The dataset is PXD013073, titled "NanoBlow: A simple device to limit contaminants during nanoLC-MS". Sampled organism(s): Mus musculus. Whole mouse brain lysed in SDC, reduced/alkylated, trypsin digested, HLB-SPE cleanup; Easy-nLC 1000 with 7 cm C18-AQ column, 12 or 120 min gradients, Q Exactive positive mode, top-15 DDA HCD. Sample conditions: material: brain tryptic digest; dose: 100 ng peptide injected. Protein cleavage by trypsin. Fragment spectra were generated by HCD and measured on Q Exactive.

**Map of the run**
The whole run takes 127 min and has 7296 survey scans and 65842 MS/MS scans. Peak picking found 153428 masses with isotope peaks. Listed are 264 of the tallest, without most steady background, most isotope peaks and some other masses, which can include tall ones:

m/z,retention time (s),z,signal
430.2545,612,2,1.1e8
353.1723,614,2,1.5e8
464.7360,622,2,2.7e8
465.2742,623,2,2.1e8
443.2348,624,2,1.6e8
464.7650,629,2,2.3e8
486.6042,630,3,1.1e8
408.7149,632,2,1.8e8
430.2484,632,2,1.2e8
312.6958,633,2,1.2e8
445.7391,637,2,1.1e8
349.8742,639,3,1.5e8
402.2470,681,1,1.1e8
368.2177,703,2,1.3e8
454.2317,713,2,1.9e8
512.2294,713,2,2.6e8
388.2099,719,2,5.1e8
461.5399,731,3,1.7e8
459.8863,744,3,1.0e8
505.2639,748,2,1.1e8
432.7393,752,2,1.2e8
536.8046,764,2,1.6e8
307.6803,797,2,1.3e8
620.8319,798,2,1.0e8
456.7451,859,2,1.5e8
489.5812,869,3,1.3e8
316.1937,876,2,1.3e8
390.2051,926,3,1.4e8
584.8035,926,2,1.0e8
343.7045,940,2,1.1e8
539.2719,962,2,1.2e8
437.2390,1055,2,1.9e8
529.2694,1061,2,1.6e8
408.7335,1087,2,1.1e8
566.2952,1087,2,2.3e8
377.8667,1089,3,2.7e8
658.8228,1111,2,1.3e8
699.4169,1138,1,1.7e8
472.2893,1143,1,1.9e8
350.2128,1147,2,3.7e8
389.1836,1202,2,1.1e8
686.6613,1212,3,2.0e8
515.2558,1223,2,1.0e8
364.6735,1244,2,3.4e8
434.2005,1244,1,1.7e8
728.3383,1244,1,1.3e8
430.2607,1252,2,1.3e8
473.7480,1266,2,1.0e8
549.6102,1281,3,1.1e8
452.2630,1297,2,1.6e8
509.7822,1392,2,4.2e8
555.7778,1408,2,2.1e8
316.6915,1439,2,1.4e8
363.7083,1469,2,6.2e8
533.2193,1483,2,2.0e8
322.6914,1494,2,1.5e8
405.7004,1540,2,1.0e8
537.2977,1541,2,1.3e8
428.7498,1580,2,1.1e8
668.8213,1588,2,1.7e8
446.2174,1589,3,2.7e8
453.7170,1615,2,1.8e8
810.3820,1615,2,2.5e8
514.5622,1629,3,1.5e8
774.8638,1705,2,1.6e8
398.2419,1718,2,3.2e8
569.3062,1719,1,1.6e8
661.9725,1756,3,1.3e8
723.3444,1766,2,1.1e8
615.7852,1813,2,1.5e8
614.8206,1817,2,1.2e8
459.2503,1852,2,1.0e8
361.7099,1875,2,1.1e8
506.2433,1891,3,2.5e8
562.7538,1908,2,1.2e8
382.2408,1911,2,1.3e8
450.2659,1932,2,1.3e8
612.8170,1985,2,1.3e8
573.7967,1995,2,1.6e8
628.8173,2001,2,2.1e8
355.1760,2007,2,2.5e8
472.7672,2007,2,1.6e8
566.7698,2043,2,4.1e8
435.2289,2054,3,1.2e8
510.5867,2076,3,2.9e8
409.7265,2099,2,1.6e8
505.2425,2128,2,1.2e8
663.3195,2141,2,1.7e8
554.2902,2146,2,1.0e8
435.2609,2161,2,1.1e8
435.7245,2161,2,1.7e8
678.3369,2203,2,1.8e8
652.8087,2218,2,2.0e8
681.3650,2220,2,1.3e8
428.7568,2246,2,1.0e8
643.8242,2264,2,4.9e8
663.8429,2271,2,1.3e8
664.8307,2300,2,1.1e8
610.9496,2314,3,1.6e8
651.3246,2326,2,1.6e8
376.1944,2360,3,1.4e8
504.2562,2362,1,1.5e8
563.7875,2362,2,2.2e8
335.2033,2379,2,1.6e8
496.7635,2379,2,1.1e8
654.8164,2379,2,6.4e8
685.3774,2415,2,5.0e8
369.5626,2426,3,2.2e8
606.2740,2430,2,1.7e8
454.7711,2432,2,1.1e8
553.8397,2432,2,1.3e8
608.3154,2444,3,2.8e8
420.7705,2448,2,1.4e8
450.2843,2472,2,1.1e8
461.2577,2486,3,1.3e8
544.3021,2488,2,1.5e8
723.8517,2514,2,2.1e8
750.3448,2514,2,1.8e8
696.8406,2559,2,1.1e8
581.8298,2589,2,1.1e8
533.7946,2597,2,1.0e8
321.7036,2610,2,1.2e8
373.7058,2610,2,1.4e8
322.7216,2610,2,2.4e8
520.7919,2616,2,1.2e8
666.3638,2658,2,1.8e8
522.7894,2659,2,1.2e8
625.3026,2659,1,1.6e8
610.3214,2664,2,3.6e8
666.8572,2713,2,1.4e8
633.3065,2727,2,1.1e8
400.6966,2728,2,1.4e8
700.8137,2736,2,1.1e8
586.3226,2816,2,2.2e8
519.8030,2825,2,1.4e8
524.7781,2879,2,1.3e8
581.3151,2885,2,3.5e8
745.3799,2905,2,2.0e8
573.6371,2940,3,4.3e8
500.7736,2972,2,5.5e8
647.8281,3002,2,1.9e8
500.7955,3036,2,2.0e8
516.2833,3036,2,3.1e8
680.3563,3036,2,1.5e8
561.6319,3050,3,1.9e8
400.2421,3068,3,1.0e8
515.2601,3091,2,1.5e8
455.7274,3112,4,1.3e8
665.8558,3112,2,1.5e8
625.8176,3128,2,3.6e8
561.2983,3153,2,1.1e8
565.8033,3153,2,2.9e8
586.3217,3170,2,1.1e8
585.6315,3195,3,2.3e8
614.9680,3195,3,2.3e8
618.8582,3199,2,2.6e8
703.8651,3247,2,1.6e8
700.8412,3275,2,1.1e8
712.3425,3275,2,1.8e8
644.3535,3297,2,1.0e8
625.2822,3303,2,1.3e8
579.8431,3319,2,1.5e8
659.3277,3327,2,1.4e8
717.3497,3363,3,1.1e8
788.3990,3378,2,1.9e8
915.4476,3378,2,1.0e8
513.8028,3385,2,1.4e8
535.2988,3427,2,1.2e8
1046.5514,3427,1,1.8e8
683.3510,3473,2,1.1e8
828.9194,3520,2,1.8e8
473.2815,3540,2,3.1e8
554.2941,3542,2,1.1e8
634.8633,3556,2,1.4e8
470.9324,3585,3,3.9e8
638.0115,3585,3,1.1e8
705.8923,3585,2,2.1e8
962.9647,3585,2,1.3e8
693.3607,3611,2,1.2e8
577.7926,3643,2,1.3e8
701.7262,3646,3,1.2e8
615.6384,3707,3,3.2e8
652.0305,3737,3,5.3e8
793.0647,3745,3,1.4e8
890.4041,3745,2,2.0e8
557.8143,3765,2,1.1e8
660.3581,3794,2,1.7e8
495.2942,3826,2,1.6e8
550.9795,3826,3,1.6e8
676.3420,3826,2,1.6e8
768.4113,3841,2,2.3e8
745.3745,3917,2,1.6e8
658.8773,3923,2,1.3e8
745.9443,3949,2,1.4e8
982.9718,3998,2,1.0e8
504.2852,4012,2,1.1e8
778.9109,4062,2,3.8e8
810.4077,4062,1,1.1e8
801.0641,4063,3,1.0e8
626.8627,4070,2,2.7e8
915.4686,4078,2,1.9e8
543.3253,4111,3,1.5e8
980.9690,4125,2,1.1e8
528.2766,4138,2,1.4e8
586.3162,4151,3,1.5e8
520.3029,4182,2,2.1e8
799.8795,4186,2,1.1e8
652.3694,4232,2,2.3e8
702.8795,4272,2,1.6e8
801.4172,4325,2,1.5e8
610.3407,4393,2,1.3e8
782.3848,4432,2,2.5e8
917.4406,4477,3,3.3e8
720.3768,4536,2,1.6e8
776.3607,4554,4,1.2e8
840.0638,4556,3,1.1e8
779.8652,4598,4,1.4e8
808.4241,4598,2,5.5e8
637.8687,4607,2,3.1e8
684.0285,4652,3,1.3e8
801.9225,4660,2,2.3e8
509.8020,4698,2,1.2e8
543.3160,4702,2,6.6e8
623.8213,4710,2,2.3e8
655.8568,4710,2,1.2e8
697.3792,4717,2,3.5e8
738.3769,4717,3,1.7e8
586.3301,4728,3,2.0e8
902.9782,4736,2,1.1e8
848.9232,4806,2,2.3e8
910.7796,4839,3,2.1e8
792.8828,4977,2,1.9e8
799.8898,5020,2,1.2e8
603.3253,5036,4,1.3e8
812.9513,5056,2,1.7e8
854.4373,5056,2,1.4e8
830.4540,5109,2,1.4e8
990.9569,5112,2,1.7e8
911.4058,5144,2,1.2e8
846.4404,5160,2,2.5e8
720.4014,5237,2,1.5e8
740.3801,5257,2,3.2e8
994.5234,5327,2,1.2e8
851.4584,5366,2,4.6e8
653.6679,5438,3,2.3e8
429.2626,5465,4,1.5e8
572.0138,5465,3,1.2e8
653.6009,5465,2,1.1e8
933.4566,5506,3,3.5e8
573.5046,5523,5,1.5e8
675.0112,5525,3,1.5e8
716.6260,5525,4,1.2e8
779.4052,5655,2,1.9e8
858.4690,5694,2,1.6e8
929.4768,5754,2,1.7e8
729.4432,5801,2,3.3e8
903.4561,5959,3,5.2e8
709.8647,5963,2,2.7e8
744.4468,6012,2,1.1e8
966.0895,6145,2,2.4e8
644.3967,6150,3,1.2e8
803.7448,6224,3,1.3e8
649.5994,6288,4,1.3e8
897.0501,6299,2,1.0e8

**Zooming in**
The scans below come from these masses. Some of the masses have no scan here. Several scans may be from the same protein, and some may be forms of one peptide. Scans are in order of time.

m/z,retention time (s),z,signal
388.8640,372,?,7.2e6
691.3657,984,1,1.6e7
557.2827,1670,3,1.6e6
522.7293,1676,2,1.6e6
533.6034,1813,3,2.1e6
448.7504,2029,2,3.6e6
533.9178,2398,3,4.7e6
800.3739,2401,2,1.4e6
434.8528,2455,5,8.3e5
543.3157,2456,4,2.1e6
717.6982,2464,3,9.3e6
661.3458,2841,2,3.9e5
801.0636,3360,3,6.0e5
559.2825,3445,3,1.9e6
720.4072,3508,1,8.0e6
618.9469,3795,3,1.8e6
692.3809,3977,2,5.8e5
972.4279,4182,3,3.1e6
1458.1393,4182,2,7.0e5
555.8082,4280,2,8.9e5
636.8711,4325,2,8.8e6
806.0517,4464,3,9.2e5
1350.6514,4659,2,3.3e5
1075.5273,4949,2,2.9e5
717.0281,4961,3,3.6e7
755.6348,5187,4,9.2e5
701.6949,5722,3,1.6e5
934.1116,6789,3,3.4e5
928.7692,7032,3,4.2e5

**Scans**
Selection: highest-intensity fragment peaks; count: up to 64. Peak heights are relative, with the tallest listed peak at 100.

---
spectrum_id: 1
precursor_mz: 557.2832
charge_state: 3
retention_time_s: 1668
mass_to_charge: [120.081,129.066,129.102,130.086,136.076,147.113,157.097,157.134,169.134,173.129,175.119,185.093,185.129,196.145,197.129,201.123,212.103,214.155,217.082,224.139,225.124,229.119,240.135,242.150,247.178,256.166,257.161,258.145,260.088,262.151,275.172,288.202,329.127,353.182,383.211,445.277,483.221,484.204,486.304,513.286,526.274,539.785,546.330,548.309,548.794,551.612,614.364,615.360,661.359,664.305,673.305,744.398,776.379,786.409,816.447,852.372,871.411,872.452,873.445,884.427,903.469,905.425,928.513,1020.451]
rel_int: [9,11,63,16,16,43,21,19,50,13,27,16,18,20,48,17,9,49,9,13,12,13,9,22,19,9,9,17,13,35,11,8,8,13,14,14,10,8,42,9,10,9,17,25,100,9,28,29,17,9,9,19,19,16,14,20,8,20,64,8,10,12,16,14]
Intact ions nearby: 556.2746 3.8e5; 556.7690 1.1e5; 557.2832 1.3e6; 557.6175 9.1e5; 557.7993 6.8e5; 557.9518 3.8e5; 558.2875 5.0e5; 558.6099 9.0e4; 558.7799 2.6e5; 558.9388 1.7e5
First choice: PVKPVEDEDDTGLQK
ID confidence: 99%
What each peak is:
| m/z | ion |
|---|---|
| 129.102 | y1-H2O |
| 130.086 | y1-NH3 |
| 147.113 | y1 |
| 169.134 | a2 |
| 197.129 | b2 |
| 257.161 | y2-H2O |
| 258.145 | y2-NH3 |
| 275.172 | y2 |
| 383.211 | b7 2+ |
| 445.277 | y4 |
| 546.330 | y5 |
| 551.612 | prec-NH3 3+ |
| 661.359 | y6 |
| 664.305 | y12-H2O 2+ |
| 673.305 | y12 2+ |
| 776.379 | y7 |
| 905.425 | y8 |
| 1020.451 | y9 |

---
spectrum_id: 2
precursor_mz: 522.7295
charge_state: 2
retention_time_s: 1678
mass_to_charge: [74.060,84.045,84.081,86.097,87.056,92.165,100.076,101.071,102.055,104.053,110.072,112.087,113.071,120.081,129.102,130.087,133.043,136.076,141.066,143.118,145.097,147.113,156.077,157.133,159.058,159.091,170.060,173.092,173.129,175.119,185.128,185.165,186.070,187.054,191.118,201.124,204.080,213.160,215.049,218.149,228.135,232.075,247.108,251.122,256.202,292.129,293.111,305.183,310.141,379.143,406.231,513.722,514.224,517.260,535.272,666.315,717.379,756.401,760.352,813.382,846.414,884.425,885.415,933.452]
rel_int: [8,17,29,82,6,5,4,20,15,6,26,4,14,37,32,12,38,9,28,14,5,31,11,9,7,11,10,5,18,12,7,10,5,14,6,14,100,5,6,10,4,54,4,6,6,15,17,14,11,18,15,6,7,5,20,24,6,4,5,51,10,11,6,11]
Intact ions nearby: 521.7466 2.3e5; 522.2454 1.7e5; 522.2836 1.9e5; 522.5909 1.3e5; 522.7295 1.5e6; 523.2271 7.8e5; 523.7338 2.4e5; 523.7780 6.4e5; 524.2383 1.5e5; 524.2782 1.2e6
First choice: C(+57.02)AFMETSAK
ID confidence: 99%
What each peak is:
| m/z | ion |
|---|---|
| 74.060 | immonium T |
| 84.045 | immonium E-H2O |
| 84.081 | immonium K-NH3 |
| 102.055 | immonium E |
| 104.053 | immonium M |
| 120.081 | immonium F |
| 129.102 | y1-H2O |
| 130.087 | y1-NH3 |
| 133.043 | a1 |
| 147.113 | y1 |
| 201.124 | y2-NH3 |
| 204.080 | a2 |
| 218.149 | y2 |
| 232.075 | b2 |
| 305.183 | y3 |
| 379.143 | b3 |
| 406.231 | y4 |
| 513.722 | prec-H2O 2+ |
| 517.260 | y5-H2O |
| 535.272 | y5 |
| 666.315 | y6 |
| 813.382 | y7 |
| 884.425 | y8 |

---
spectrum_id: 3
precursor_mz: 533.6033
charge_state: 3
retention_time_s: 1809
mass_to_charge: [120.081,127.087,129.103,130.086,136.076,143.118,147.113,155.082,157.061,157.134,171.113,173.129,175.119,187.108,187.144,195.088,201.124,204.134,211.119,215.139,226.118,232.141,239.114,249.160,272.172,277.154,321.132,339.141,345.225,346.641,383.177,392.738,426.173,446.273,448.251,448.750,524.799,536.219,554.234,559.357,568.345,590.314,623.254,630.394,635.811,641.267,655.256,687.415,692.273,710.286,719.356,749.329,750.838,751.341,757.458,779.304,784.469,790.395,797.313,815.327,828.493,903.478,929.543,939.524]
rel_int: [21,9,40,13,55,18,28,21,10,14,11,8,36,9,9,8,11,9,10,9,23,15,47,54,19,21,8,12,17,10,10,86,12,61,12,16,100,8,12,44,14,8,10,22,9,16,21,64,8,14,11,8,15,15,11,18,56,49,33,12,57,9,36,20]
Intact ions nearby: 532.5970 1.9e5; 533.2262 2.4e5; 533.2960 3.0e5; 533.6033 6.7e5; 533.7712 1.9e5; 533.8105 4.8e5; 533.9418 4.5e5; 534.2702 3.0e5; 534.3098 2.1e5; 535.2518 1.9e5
First choice: (+57.02)-GSHSQSSSPGALTLGR
ID confidence: 45%
Other contenders: GSH(+57.02)SQSSSPGALTLGR (confidence 25%)
The doubt is over which residue is modified.
What each peak is under the best match:
| m/z | ion |
|---|---|
| 175.119 | y1 |
| 226.118 | internal PGA |
| 232.141 | y2 |
| 321.132 | b6 2+ |
| 339.141 | b3 |
| 345.225 | y3 |
| 392.738 | y8 2+ |
| 426.173 | b4 |
| 446.273 | y4 |
| 536.219 | b5-H2O |
| 554.234 | b5 |
| 559.357 | y5 |
| 623.254 | b6-H2O |
| 630.394 | y6 |
| 641.267 | b6 |
| 687.415 | y7 |
| 710.286 | b7-H2O |
| 784.469 | y8 |
| 797.313 | b8-H2O |
| 815.327 | b8 |

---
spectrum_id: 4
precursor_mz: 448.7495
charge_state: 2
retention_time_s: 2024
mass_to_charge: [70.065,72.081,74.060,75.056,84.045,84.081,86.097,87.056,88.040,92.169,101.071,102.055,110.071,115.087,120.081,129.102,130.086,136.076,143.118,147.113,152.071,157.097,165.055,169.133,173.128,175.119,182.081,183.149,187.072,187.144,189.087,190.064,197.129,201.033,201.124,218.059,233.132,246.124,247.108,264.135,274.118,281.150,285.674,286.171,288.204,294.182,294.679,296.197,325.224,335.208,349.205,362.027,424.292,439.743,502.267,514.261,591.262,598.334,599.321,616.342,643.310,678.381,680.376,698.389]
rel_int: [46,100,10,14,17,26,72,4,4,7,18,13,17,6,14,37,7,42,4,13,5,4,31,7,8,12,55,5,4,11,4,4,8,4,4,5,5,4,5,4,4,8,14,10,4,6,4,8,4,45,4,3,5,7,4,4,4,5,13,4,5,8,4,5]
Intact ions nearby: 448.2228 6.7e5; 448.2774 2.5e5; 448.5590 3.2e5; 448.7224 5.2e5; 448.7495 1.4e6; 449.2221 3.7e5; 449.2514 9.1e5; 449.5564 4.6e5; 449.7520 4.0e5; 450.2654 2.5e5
First choice: unknown

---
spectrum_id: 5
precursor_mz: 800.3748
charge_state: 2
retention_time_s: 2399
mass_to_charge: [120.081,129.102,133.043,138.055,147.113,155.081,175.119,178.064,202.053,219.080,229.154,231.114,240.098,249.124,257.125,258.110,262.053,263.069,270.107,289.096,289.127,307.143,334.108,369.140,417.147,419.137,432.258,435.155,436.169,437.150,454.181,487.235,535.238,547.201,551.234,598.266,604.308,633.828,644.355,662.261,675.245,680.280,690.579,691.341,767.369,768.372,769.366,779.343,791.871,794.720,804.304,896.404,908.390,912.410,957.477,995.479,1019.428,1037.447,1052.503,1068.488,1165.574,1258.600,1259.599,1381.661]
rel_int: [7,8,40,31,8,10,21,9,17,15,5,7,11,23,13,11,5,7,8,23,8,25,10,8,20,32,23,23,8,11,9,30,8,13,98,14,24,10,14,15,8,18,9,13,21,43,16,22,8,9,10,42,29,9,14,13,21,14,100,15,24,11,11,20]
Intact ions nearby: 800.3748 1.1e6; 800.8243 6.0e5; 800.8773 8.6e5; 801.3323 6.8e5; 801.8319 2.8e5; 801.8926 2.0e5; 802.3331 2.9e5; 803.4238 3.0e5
First choice: AM(+15.99)DTLGVEYGDKER
ID confidence: 99%
What each peak is:
| m/z | ion |
|---|---|
| 155.081 | b2-CH4SO |
| 175.119 | y1 |
| 219.080 | b2 |
| 270.107 | b3-CH4SO |
| 334.108 | b3 |
| 417.147 | b4-H2O |
| 432.258 | y3 |
| 435.155 | b4 |
| 604.308 | y5 |
| 633.828 | y11 2+ |
| 691.341 | y12 2+ |
| 767.369 | y6 |
| 768.372 | prec-CH4SO 2+ |
| 896.404 | y7 |
| 995.479 | y8 |
| 1052.503 | y9 |
| 1381.661 | y12 |

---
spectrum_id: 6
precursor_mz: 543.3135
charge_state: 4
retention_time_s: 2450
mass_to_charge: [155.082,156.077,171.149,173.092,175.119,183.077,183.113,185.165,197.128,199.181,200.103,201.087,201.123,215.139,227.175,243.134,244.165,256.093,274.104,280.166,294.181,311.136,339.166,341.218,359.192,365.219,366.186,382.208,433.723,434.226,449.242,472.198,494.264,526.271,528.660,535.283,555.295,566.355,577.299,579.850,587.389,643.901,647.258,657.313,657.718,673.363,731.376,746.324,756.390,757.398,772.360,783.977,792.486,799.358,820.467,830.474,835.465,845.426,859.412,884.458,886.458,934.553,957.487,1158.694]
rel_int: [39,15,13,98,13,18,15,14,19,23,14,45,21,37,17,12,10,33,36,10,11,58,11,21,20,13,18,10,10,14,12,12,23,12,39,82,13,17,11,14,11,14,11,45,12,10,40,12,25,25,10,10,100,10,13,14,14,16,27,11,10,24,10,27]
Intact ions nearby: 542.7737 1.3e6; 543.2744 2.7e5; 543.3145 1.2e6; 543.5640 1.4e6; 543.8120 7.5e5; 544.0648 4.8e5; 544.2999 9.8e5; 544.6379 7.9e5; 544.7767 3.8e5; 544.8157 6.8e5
First choice: AEGTDIPTVKPLKPRPEPPK
ID confidence: 90%
What each peak is:
| m/z | ion |
|---|---|
| 173.092 | a2 |
| 183.077 | b2-H2O |
| 201.087 | b2 |
| 244.165 | y2 |
| 256.093 | internal GTD-H2O |
| 274.104 | internal GTD |
| 341.218 | y3 |
| 528.660 | y14 3+ |
| 555.295 | b11 2+ |
| 566.355 | y15 3+ |
| 579.850 | y10 2+ |
| 643.901 | y11 2+ |
| 783.977 | y14-NH3 2+ |
| 792.486 | y14 2+ |
| 820.467 | y7 |
| 1158.694 | y10 |

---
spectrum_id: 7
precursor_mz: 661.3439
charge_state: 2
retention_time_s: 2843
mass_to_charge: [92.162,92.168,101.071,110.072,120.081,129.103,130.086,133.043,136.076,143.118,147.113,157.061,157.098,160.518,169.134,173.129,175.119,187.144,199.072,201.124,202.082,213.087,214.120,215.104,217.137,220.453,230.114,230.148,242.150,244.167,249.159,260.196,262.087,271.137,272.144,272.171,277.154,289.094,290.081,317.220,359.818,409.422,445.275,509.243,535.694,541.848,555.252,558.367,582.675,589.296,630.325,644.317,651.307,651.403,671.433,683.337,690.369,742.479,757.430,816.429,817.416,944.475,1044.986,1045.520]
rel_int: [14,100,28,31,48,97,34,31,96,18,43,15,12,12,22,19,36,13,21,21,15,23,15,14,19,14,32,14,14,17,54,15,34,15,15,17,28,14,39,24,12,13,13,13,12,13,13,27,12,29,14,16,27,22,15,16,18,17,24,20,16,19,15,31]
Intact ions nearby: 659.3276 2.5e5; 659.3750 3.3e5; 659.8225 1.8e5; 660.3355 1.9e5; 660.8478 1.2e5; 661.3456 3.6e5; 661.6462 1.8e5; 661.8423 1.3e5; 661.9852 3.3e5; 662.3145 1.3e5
First choice: LYTQNIDGLER
ID confidence: 75%
What each peak is:
| m/z | ion |
|---|---|
| 101.071 | immonium Q |
| 136.076 | immonium Y |
| 175.119 | y1 |
| 249.159 | a2 |
| 277.154 | b2 |
| 589.296 | y5 |
| 816.429 | y7 |
| 944.475 | y8 |
| 1045.520 | y9 |

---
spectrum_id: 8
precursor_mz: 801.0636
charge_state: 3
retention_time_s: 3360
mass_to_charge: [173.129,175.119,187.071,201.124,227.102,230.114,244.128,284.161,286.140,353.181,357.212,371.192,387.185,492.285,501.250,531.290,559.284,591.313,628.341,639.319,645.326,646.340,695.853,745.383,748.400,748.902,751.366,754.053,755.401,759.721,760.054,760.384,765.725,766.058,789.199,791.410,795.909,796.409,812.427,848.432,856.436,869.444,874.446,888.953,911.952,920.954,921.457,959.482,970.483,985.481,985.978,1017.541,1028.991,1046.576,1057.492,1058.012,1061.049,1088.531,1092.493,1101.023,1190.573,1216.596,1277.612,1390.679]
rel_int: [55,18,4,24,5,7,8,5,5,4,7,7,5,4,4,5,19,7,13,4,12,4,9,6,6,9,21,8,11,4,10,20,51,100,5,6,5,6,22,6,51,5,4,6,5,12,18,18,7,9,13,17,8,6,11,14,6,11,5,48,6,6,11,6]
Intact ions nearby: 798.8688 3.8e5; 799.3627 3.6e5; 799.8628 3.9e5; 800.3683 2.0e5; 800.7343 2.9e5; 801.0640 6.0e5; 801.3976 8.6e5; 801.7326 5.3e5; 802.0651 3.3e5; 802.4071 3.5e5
First choice: TVSGSEEPLPDTYRPPEELER
ID confidence: 99%
What each peak is:
| m/z | ion |
|---|---|
| 173.129 | a2 |
| 175.119 | y1 |
| 201.124 | b2 |
| 244.128 | internal VSG |
| 645.326 | y10 2+ |
| 751.366 | y12 2+ |
| 856.436 | y14 2+ |
| 869.444 | y7 |
| 911.952 | y15-H2O 2+ |
| 920.954 | y15 2+ |
| 921.457 | y15 2+ iso1 |
| 985.481 | y16 2+ |
| 985.978 | y16 2+ iso1 |
| 1028.991 | y17 2+ |
| 1057.492 | y18 2+ |
| 1092.493 | y19-NH3 2+ |
| 1101.023 | y19 2+ |

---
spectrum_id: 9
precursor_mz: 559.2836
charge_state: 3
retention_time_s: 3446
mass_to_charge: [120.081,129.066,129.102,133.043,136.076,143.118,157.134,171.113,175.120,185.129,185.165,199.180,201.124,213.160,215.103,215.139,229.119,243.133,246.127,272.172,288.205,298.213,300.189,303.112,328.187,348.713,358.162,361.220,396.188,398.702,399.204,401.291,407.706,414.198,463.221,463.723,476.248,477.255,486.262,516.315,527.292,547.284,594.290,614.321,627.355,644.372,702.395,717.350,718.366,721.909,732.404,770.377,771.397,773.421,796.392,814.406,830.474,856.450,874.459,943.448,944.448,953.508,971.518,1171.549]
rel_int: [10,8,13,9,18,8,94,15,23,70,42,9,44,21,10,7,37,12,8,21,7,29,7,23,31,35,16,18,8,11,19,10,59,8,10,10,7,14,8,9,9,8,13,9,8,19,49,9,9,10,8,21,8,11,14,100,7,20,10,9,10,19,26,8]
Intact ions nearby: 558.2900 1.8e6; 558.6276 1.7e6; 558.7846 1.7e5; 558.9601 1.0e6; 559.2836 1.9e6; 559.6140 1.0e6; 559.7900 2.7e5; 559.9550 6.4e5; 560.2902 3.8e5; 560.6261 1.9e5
First choice: IGAGDYQPTEQDILR
ID confidence: 99%
What each peak is:
| m/z | ion |
|---|---|
| 136.076 | immonium Y |
| 143.118 | a2 |
| 171.113 | b2 |
| 175.120 | y1 |
| 288.205 | y2 |
| 396.188 | b5-H2O |
| 401.291 | y3 |
| 414.198 | b5 |
| 477.255 | y8-H2O 2+ |
| 486.262 | y8 2+ |
| 516.315 | y4 |
| 627.355 | y5-NH3 |
| 644.372 | y5 |
| 773.421 | y6 |
| 856.450 | y7-H2O |
| 874.459 | y7 |
| 953.508 | y8-H2O |
| 971.518 | y8 |

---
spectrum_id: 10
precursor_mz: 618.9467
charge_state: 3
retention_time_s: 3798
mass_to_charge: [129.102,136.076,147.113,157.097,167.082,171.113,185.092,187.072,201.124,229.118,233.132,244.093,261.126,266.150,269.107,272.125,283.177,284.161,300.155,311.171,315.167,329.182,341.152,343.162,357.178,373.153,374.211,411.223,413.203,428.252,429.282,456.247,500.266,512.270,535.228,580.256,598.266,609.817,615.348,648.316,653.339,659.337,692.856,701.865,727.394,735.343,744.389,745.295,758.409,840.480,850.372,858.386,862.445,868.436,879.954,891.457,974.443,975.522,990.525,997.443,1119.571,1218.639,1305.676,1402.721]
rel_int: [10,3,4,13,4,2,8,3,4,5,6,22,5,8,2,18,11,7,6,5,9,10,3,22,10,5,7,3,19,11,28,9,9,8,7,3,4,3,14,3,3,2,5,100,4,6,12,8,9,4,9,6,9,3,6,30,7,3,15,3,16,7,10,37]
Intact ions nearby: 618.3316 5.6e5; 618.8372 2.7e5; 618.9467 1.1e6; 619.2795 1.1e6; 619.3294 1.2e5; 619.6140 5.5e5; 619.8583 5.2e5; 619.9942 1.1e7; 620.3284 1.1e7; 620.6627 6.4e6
First choice: MHESLM(+15.99)LFDSIC(+57.02)NNK
ID confidence: 90%
What each peak is:
| m/z | ion |
|---|---|
| 129.102 | y1-H2O |
| 147.113 | y1 |
| 269.107 | b2 |
| 373.153 | b6 2+ |
| 535.228 | y4 |
| 580.256 | b5-H2O |
| 598.266 | b5 |
| 648.316 | y5 |
| 735.343 | y6 |
| 745.295 | b6 |
| 850.372 | y7 |
| 858.386 | b7 |
| 997.443 | y8 |

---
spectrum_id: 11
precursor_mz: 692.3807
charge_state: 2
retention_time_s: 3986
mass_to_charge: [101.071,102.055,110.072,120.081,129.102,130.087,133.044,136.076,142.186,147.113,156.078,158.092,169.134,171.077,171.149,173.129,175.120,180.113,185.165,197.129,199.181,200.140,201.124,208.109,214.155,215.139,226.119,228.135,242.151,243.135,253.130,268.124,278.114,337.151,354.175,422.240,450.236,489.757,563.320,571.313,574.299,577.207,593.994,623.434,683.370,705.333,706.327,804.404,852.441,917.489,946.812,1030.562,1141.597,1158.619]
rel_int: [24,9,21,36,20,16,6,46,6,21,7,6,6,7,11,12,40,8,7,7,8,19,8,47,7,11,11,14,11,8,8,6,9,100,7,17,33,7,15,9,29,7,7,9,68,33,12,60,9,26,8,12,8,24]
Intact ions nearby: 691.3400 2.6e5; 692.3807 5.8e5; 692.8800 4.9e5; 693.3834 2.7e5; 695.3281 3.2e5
First choice: QPQLIVMGNLDR
ID confidence: 99%
What each peak is:
| m/z | ion |
|---|---|
| 101.071 | a1 |
| 158.092 | y1-NH3 |
| 175.120 | y1 |
| 200.140 | internal NL-CO |
| 208.109 | b2-H2O |
| 214.155 | internal QL-CO |
| 226.119 | b2 |
| 228.135 | internal NL |
| 242.151 | internal QL |
| 337.151 | b3-NH3 |
| 354.175 | b3 |
| 450.236 | b4-NH3 |
| 563.320 | b5-NH3 |
| 571.313 | y10-NH3 2+ |
| 574.299 | y5 |
| 683.370 | prec-H2O 2+ |
| 705.333 | y6 |
| 804.404 | y7 |
| 917.489 | y8 |
| 1030.562 | y9 |
| 1141.597 | y10-NH3 |
| 1158.619 | y10 |

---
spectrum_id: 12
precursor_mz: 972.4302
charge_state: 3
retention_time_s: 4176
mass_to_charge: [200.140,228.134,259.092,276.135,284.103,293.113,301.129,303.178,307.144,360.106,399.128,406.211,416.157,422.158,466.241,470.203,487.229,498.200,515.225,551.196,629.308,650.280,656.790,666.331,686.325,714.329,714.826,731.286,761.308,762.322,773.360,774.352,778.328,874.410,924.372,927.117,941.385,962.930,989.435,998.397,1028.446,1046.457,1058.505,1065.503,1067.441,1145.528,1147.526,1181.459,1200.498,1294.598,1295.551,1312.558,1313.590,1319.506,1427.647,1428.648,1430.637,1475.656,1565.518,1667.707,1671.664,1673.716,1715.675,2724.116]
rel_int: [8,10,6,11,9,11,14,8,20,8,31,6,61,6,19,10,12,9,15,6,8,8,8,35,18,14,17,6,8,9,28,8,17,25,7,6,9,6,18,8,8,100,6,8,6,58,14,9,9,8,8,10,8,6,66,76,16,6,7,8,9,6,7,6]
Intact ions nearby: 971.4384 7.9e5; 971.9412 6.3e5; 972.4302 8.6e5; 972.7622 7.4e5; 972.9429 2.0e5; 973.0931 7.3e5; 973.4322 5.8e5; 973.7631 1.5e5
First choice: QVYEEEYGSNLEDDVVGDTSGYYQR
ID confidence: 99%
What each peak is:
| m/z | ion |
|---|---|
| 200.140 | a2 |
| 228.134 | b2 |
| 259.092 | internal EE |
| 293.113 | internal YE |
| 303.178 | y2 |
| 360.106 | internal EDD |
| 422.158 | internal YEE |
| 466.241 | y3 |
| 515.225 | y9-NH3 2+ |
| 551.196 | internal YEEE |
| 629.308 | y4 |
| 686.325 | y5 |
| 761.308 | b6-NH3 |
| 773.360 | y6 |
| 778.328 | b6 |
| 874.410 | y7 |
| 924.372 | b7-NH3 |
| 941.385 | b7 |
| 989.435 | y8 |
| 998.397 | b8 |
| 1028.446 | y9-H2O |
| 1046.457 | y9 |
| 1067.441 | b9-H2O |
| 1145.528 | y10 |
| 1181.459 | b10-H2O |
| 1295.551 | b11-NH3 |
| 1312.558 | b11 |
| 1671.664 | b14 |
| 2724.116 | b24-NH3 |
Another precursor seems to contribute: WNDVPC(+57.02)NYNLPYVC(+57.02)K (2+, m/z 971.44): b2 301.129, y2 307.144, y3 406.211, b3 416.157, y5 666.331, y11 1427.647

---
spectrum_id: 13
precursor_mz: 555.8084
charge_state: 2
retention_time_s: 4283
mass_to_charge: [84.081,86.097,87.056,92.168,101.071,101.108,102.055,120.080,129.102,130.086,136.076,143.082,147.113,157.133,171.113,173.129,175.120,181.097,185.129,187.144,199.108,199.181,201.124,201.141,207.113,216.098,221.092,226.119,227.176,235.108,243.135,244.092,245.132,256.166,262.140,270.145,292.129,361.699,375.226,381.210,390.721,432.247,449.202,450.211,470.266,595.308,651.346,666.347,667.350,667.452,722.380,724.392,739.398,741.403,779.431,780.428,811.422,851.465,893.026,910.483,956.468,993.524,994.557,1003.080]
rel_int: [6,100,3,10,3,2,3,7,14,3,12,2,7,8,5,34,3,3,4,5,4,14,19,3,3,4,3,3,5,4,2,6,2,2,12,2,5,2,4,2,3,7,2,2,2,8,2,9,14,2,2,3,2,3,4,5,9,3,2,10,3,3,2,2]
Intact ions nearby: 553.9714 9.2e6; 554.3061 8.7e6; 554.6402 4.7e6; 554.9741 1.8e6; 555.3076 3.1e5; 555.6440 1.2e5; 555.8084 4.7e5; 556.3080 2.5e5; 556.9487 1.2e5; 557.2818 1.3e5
First choice: not identified

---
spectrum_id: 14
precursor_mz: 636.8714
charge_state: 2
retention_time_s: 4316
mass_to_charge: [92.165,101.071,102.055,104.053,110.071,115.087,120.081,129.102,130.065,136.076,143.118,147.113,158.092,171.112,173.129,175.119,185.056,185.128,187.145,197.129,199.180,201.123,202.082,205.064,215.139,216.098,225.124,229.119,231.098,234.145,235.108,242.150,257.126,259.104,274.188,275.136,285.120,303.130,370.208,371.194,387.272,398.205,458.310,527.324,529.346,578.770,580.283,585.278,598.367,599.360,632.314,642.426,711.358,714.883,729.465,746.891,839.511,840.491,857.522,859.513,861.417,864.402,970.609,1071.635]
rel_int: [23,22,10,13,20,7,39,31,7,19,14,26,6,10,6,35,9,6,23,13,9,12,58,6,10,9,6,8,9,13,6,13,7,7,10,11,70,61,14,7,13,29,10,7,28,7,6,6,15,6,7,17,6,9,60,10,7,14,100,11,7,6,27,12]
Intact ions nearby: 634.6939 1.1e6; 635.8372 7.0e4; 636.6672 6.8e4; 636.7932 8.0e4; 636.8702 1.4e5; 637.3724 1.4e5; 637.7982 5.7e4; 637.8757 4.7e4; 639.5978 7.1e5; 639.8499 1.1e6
First choice: SNTIQSLAAIVR
ID confidence: 99%
What each peak is:
| m/z | ion |
|---|---|
| 101.071 | immonium Q |
| 158.092 | y1-NH3 |
| 173.129 | internal SL-CO |
| 175.119 | y1 |
| 185.056 | b2-NH3 |
| 185.128 | internal LA |
| 187.145 | internal TI-CO |
| 197.129 | internal TI-H2O |
| 201.123 | internal SL |
| 202.082 | b2 |
| 215.139 | internal TI |
| 216.098 | internal NT |
| 242.150 | internal IQ |
| 274.188 | y2 |
| 275.136 | a3 |
| 285.120 | b3-H2O |
| 303.130 | b3 |
| 387.272 | y3 |
| 398.205 | b4-H2O |
| 458.310 | y4 |
| 527.324 | y10-H2O 2+ |
| 529.346 | y5 |
| 642.426 | y6 |
| 729.465 | y7 |
| 839.511 | y8-H2O |
| 840.491 | y8-NH3 |
| 857.522 | y8 |
| 970.609 | y9 |

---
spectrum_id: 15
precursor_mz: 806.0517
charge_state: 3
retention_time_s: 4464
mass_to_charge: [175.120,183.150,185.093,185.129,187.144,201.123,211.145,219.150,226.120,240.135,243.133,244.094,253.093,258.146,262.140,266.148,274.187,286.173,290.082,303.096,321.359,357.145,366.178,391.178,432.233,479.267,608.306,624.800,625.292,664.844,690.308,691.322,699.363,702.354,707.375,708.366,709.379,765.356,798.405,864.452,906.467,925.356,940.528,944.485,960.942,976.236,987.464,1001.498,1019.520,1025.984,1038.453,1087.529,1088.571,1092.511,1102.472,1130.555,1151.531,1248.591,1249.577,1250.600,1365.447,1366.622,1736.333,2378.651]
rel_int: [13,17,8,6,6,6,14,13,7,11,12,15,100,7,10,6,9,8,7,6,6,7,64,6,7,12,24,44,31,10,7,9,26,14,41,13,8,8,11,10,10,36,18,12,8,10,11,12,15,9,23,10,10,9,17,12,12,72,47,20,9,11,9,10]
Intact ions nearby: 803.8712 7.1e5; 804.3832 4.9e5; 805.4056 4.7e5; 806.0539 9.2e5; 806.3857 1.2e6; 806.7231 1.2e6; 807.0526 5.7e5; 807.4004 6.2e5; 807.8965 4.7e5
First choice: DHIIEVVGSSMPLIGDHQD(-18.01)EDK
ID confidence: 40%
Other contenders: DHIIEVVGSSMPLIGD(-18.01)HQDEDK (confidence 40%)
The doubt is over which residue is modified.
What each peak is under the best match:
| m/z | ion |
|---|---|
| 183.150 | internal PL-CO |
| 211.145 | internal PL |
| 240.135 | b4 2+ |
| 243.133 | internal IE |
| 253.093 | b2 |
| 262.140 | y2 |
| 366.178 | b3 |
| 391.178 | y3 |
| 432.233 | b8 2+ |
| 479.267 | b4 |
| 608.306 | b5 |
| 624.800 | y11 2+ |
| 690.308 | y12 2+ |
| 707.375 | b6 |
| 925.356 | y8 |
| 960.942 | y18-NH3 2+ |
| 1019.520 | b10-H2O |
| 1025.984 | y19 2+ |
| 1038.453 | y9 |
| 1151.531 | y10 |
| 1248.591 | y11 |

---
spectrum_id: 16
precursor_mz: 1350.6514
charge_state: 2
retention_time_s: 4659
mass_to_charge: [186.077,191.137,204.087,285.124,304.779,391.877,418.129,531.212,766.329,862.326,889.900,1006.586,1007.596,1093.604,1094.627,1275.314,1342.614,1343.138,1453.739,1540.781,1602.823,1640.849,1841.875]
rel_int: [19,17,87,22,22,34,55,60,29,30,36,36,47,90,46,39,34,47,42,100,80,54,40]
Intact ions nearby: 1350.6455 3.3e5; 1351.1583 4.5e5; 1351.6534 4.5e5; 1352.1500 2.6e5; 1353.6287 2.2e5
First choice: (+42.01)-MEDIDQSSLVSSSADSPPRPPPAFK
ID confidence: 90%
What each peak is:
| m/z | ion |
|---|---|
| 418.129 | b3 |
| 531.212 | b4 |
| 1006.586 | y9 |
| 1093.604 | y10 |
| 1453.739 | y14 |
| 1540.781 | y15 |

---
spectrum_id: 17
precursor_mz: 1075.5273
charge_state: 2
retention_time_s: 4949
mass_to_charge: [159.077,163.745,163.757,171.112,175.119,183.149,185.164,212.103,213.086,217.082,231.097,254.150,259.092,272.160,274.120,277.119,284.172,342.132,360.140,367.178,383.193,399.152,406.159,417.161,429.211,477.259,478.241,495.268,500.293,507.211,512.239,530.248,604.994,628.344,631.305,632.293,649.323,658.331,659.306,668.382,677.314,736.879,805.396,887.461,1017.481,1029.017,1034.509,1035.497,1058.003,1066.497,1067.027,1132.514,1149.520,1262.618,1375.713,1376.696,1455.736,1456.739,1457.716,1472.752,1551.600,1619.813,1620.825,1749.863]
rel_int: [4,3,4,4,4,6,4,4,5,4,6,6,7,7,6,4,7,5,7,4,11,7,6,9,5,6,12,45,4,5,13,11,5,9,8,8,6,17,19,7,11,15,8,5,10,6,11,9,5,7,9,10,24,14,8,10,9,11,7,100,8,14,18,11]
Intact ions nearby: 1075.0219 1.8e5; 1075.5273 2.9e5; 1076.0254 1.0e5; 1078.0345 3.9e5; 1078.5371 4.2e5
First choice: LGTEEFPLIDQTFYPNHK at M+1
ID confidence: 90%
What each peak is:
| m/z | ion |
|---|---|
| 159.077 | internal GT |
| 171.112 | b2 |
| 212.103 | internal PN |
| 213.086 | internal TE-H2O |
| 231.097 | internal TE |
| 254.150 | b3-H2O |
| 259.092 | internal EE |
| 272.160 | b3 |
| 277.119 | internal EF |
| 284.172 | y2 |
| 342.132 | internal TEE-H2O |
| 360.140 | internal TEE |
| 383.193 | b4-H2O |
| 406.159 | internal EEF |
| 417.161 | internal GTEE |
| 477.259 | y4-H2O |
| 478.241 | y4-NH3 |
| 495.268 | y4 |
| 507.211 | internal TEEF |
| 512.239 | b5-H2O |
| 530.248 | b5 |
| 649.323 | a6 |
| 658.331 | y5 |
| 659.306 | b6-H2O |
| 677.314 | b6 |
| 736.879 | y12 2+ |
| 805.396 | y6 |
| 887.461 | b8 |
| 1017.481 | y8-NH3 |
| 1034.509 | y8 |
| 1132.514 | y9-NH3 |
| 1149.520 | y9 |
| 1262.618 | y10 |
| 1375.713 | y11 |
| 1455.736 | y12-NH3 |
| 1456.739 | y12-NH3 iso1 |
| 1472.752 | y12 |
| 1619.813 | y13 |
| 1620.825 | y13 iso1 |

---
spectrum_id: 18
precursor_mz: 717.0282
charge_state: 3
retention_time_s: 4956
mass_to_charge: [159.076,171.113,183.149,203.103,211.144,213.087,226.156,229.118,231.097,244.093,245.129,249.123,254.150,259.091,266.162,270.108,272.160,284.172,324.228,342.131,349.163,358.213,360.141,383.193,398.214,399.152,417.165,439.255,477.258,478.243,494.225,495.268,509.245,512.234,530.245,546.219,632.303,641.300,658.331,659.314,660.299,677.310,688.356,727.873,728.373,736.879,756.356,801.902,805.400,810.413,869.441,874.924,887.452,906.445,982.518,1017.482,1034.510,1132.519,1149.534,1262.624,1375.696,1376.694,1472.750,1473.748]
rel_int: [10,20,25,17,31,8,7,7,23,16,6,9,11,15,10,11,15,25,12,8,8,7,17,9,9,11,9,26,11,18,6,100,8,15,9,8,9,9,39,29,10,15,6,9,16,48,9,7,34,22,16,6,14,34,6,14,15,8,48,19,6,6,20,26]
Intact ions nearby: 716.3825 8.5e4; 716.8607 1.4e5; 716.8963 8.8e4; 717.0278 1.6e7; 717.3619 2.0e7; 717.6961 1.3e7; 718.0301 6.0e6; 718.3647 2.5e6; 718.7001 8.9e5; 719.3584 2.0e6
First choice: LGTEEFPLIDQTFYPNHK
ID confidence: 99%
What each peak is:
| m/z | ion |
|---|---|
| 159.076 | internal GT |
| 171.113 | b2 |
| 183.149 | internal PL-CO |
| 203.103 | internal TE-CO |
| 211.144 | internal PL |
| 213.087 | internal TE-H2O |
| 229.118 | internal ID |
| 231.097 | internal TE |
| 244.093 | internal DQ |
| 245.129 | internal FP |
| 249.123 | internal TF |
| 254.150 | b3-H2O |
| 259.091 | internal EE |
| 266.162 | y2-H2O |
| 272.160 | b3 |
| 284.172 | y2 |
| 324.228 | internal PLI |
| 342.131 | internal TEE-H2O |
| 349.163 | internal PNH |
| 358.213 | internal FPL |
| 360.141 | internal TEE |
| 383.193 | b4-H2O |
| 398.214 | y3 |
| 417.165 | internal GTEE |
| 439.255 | internal PLID |
| 477.258 | y4-H2O |
| 478.243 | y4-NH3 |
| 495.268 | y4 |
| 509.245 | y8-NH3 2+ |
| 512.234 | b5-H2O |
| 530.245 | b5 |
| 641.300 | y5-NH3 |
| 658.331 | y5 |
| 677.310 | b6 |
| 688.356 | y11 2+ |
| 727.873 | y12-H2O 2+ |
| 728.373 | y12-NH3 2+ |
| 736.879 | y12 2+ |
| 756.356 | b7-H2O |
| 801.902 | y13-NH3 2+ |
| 805.400 | y6 |
| 810.413 | y13 2+ |
| 869.441 | b8-H2O |
| 887.452 | b8 |
| 906.445 | y7 |
| 982.518 | b9-H2O |
| 1017.482 | y8-NH3 |
| 1034.510 | y8 |
| 1132.519 | y9-NH3 |
| 1149.534 | y9 |
| 1262.624 | y10 |
| 1375.696 | y11 |
| 1376.694 | y11 iso1 |
| 1472.750 | y12 |
| 1473.748 | y12 iso1 |

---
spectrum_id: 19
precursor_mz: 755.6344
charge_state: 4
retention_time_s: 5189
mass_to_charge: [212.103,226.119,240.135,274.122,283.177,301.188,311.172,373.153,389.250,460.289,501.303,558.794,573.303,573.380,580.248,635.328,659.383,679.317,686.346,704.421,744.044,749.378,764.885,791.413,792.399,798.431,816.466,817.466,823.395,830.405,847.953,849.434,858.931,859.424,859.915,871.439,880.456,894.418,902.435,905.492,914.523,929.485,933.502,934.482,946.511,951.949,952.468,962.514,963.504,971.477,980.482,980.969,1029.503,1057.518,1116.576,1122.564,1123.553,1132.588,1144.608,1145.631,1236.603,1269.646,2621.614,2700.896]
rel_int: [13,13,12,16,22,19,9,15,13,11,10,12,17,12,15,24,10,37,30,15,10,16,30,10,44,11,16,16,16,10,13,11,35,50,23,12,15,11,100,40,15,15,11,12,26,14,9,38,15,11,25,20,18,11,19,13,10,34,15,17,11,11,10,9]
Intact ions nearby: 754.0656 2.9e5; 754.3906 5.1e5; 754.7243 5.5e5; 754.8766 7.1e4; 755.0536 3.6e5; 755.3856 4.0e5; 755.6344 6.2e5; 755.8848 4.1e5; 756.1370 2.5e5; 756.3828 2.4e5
First choice: GDNVGHVIIGPGVSGMGTTHWNQMLATLR at M+1
ID confidence: 99%
What each peak is:
| m/z | ion |
|---|---|
| 212.103 | internal GPG |
| 311.172 | internal GPGV |
| 389.250 | y3 |
| 460.289 | y4 |
| 558.794 | b12 2+ |
| 573.380 | y5 |
| 580.248 | b6 |
| 635.328 | y10 2+ |
| 679.317 | b7 |
| 686.346 | y19 3+ |
| 704.421 | y6 |
| 764.885 | y13 2+ |
| 792.399 | b8 |
| 830.405 | y14 2+ |
| 858.931 | y15 2+ |
| 902.435 | y16 2+ |
| 905.492 | b9 |
| 929.485 | y8-NH3 |
| 946.511 | y8 |
| 962.514 | b10 |
| 971.477 | y18-H2O 2+ |
| 980.482 | y18 2+ |
| 1057.518 | y20 2+ |
| 1116.576 | b12 |
| 1132.588 | y9 |
| 1269.646 | y10 |

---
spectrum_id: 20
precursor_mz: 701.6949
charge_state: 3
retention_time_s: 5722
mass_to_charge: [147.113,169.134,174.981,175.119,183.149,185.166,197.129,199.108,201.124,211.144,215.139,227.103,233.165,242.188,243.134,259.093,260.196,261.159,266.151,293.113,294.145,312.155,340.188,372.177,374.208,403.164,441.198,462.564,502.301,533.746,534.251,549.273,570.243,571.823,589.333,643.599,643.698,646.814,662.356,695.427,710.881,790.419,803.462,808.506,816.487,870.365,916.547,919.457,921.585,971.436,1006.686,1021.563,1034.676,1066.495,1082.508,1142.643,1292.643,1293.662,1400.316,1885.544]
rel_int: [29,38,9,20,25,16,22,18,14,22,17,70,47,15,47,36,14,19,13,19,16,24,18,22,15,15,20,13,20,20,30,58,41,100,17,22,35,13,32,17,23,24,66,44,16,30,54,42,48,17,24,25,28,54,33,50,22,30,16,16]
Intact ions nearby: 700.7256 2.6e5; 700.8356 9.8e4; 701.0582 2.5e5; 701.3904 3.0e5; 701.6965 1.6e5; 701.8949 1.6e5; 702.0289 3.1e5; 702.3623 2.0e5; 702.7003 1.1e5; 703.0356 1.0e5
First choice: (-17.03)-QSLEELKPIYEQIC(+57.02)EIK
ID confidence: 99%
What each peak is:
| m/z | ion |
|---|---|
| 147.113 | y1 |
| 242.188 | y2-H2O |
| 260.196 | y2 |
| 294.145 | b3-H2O |
| 312.155 | b3 |
| 372.177 | internal LEE |
| 374.208 | internal PIY |
| 403.164 | internal IC(+57.02)E |
| 441.198 | b4 |
| 502.301 | internal KPIY |
| 549.273 | y4 |
| 570.243 | b5 |
| 662.356 | y5 |
| 710.881 | y11 2+ |
| 790.419 | y6 |
| 919.457 | y7 |
| 1021.563 | b9 |
| 1082.508 | y8 |
| 1292.643 | y10 |

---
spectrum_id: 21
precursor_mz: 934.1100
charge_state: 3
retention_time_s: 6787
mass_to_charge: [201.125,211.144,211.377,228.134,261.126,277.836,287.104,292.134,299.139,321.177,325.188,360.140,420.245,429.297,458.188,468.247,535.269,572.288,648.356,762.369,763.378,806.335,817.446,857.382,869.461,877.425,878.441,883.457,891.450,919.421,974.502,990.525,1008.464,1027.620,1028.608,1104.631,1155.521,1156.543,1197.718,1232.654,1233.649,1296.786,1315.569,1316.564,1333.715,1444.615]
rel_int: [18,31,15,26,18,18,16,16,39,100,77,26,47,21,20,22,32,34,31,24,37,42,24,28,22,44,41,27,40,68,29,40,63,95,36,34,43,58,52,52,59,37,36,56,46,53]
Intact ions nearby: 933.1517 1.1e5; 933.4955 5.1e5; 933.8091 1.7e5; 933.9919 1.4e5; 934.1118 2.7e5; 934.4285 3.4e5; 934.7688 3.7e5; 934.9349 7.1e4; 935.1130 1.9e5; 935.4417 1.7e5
First choice: LM(+15.99)SANASDLPLNIEC(+57.02)FMNDLDVSSK
ID confidence: 99%
What each peak is:
| m/z | ion |
|---|---|
| 261.126 | b2 |
| 321.177 | y3 |
| 325.188 | internal PLN |
| 420.245 | y4 |
| 458.188 | internal NDLD |
| 535.269 | y5 |
| 648.356 | y6 |
| 763.378 | y7 |
| 806.335 | b8 |
| 877.425 | y8 |
| 919.421 | b9 |
| 1008.464 | y9 |
| 1155.521 | y10 |
| 1315.569 | y11 |
| 1316.564 | y11 iso1 |
| 1444.615 | y12 |

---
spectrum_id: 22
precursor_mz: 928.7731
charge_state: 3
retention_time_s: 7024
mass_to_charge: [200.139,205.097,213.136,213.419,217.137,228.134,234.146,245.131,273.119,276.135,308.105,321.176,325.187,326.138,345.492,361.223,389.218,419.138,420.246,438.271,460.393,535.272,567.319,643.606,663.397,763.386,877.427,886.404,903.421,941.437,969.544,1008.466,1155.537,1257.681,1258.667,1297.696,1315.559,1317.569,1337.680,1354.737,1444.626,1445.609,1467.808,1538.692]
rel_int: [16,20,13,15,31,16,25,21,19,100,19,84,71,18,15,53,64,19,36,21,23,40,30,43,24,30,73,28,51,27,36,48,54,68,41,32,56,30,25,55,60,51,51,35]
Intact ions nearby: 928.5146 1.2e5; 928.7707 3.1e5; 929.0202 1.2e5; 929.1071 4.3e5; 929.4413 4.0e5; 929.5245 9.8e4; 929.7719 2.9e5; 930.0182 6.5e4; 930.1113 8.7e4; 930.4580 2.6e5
Against scan 21, this peptide measures about 16.01 Da lighter. Shared peaks include scan 21's y3, y4, y5, y7, y8, y9, y10 and y11. Shifted by that mass: that scan's b9 to 903.421.
First choice: LMSANASDLPLNIEC(+57.02)FMNDLDVSSK
ID confidence: 99%
What each peak is:
| m/z | ion |
|---|---|
| 217.137 | a2 |
| 234.146 | y2 |
| 245.131 | b2 |
| 273.119 | internal SAN |
| 321.176 | y3 |
| 325.187 | internal PLN |
| 420.246 | y4 |
| 438.271 | internal LPLN |
| 535.272 | y5 |
| 763.386 | y7 |
| 877.427 | y8 |
| 886.404 | b9-NH3 |
| 903.421 | b9 |
| 941.437 | y16 2+ |
| 1008.466 | y9 |
| 1155.537 | y10 |
| 1315.559 | y11 |

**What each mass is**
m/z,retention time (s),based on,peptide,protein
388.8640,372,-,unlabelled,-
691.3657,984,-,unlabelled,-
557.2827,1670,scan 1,PVKPVEDEDDTGLQK,Pcdh1
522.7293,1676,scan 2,C(+57.02)AFMETSAK,Diras2 (or a close relative)
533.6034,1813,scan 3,(+57.02)-GSHSQSSSPGALTLGR (only a guess),"Syn1, if the peptide is right"
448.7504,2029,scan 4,unlabelled,-
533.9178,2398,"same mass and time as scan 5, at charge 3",AM(+15.99)DTLGVEYGDKER,Gnao1
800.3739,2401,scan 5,AM(+15.99)DTLGVEYGDKER,Gnao1
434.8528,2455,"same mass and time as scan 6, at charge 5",AEGTDIPTVKPLKPRPEPPK,Zc2hc1a
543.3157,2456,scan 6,AEGTDIPTVKPLKPRPEPPK,Zc2hc1a
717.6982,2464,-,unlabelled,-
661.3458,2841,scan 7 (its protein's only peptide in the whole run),LYTQNIDGLER (uncertain),"Sirt3, if the peptide is right (rests on one peptide)"
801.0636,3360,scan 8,TVSGSEEPLPDTYRPPEELER,Opalin
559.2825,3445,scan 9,IGAGDYQPTEQDILR,Gnao1
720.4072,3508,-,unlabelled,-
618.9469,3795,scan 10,MHESLM(+15.99)LFDSIC(+57.02)NNK,Gnao1
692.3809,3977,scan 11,QPQLIVMGNLDR,Pcdh1
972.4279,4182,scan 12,QVYEEEYGSNLEDDVVGDTSGYYQR,Anxa5
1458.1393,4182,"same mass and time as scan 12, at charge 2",QVYEEEYGSNLEDDVVGDTSGYYQR,Anxa5
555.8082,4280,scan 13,unlabelled,-
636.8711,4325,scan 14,SNTIQSLAAIVR,Gnao1
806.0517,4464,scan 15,DHIIEVVGSSMPLIGDHQD(-18.01)EDK (site uncertain),Syn1
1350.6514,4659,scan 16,(+42.01)-MEDIDQSSLVSSSADSPPRPPPAFK,Rtn4
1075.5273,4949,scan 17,LGTEEFPLIDQTFYPNHK at M+1,Syn1
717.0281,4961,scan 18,LGTEEFPLIDQTFYPNHK,Syn1
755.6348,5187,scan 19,GDNVGHVIIGPGVSGMGTTHWNQMLATLR at M+1,Syt12
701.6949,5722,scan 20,(-17.03)-QSLEELKPIYEQIC(+57.02)EIK,Diras2
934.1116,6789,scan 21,LM(+15.99)SANASDLPLNIEC(+57.02)FMNDLDVSSK,Hspa4l
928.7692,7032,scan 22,LMSANASDLPLNIEC(+57.02)FMNDLDVSSK,Hspa4l

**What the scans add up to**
- Scans 1 and 11: 2 peptides of Protocadherin 1 (Pcdh1, F7BJK1). These scans cover residues 68-79 and 760-774 of its 1077 residues.
- Scans 2 and 20: 2 peptides of GTP-binding protein Di-Ras2 (Diras2, Q5PR73). These scans cover residues 92-108 and 145-153 of its 199 residues. 1 of the peptides could also come from a close relative.
- Scans 5, 9, 10 and 14: 4 peptides of Guanine nucleotide-binding protein G(o) subunit alpha (Gnao1, P18872). These scans cover residues 75-100, 163-177 and 244-258 of its 354 residues.
- Scans 15, 17 and 18: 2 peptides of Synapsin-1 (Syn1, O88935). These scans cover residues 239-256 and 382-403 of its 706 residues. Scan 3 may belong here too.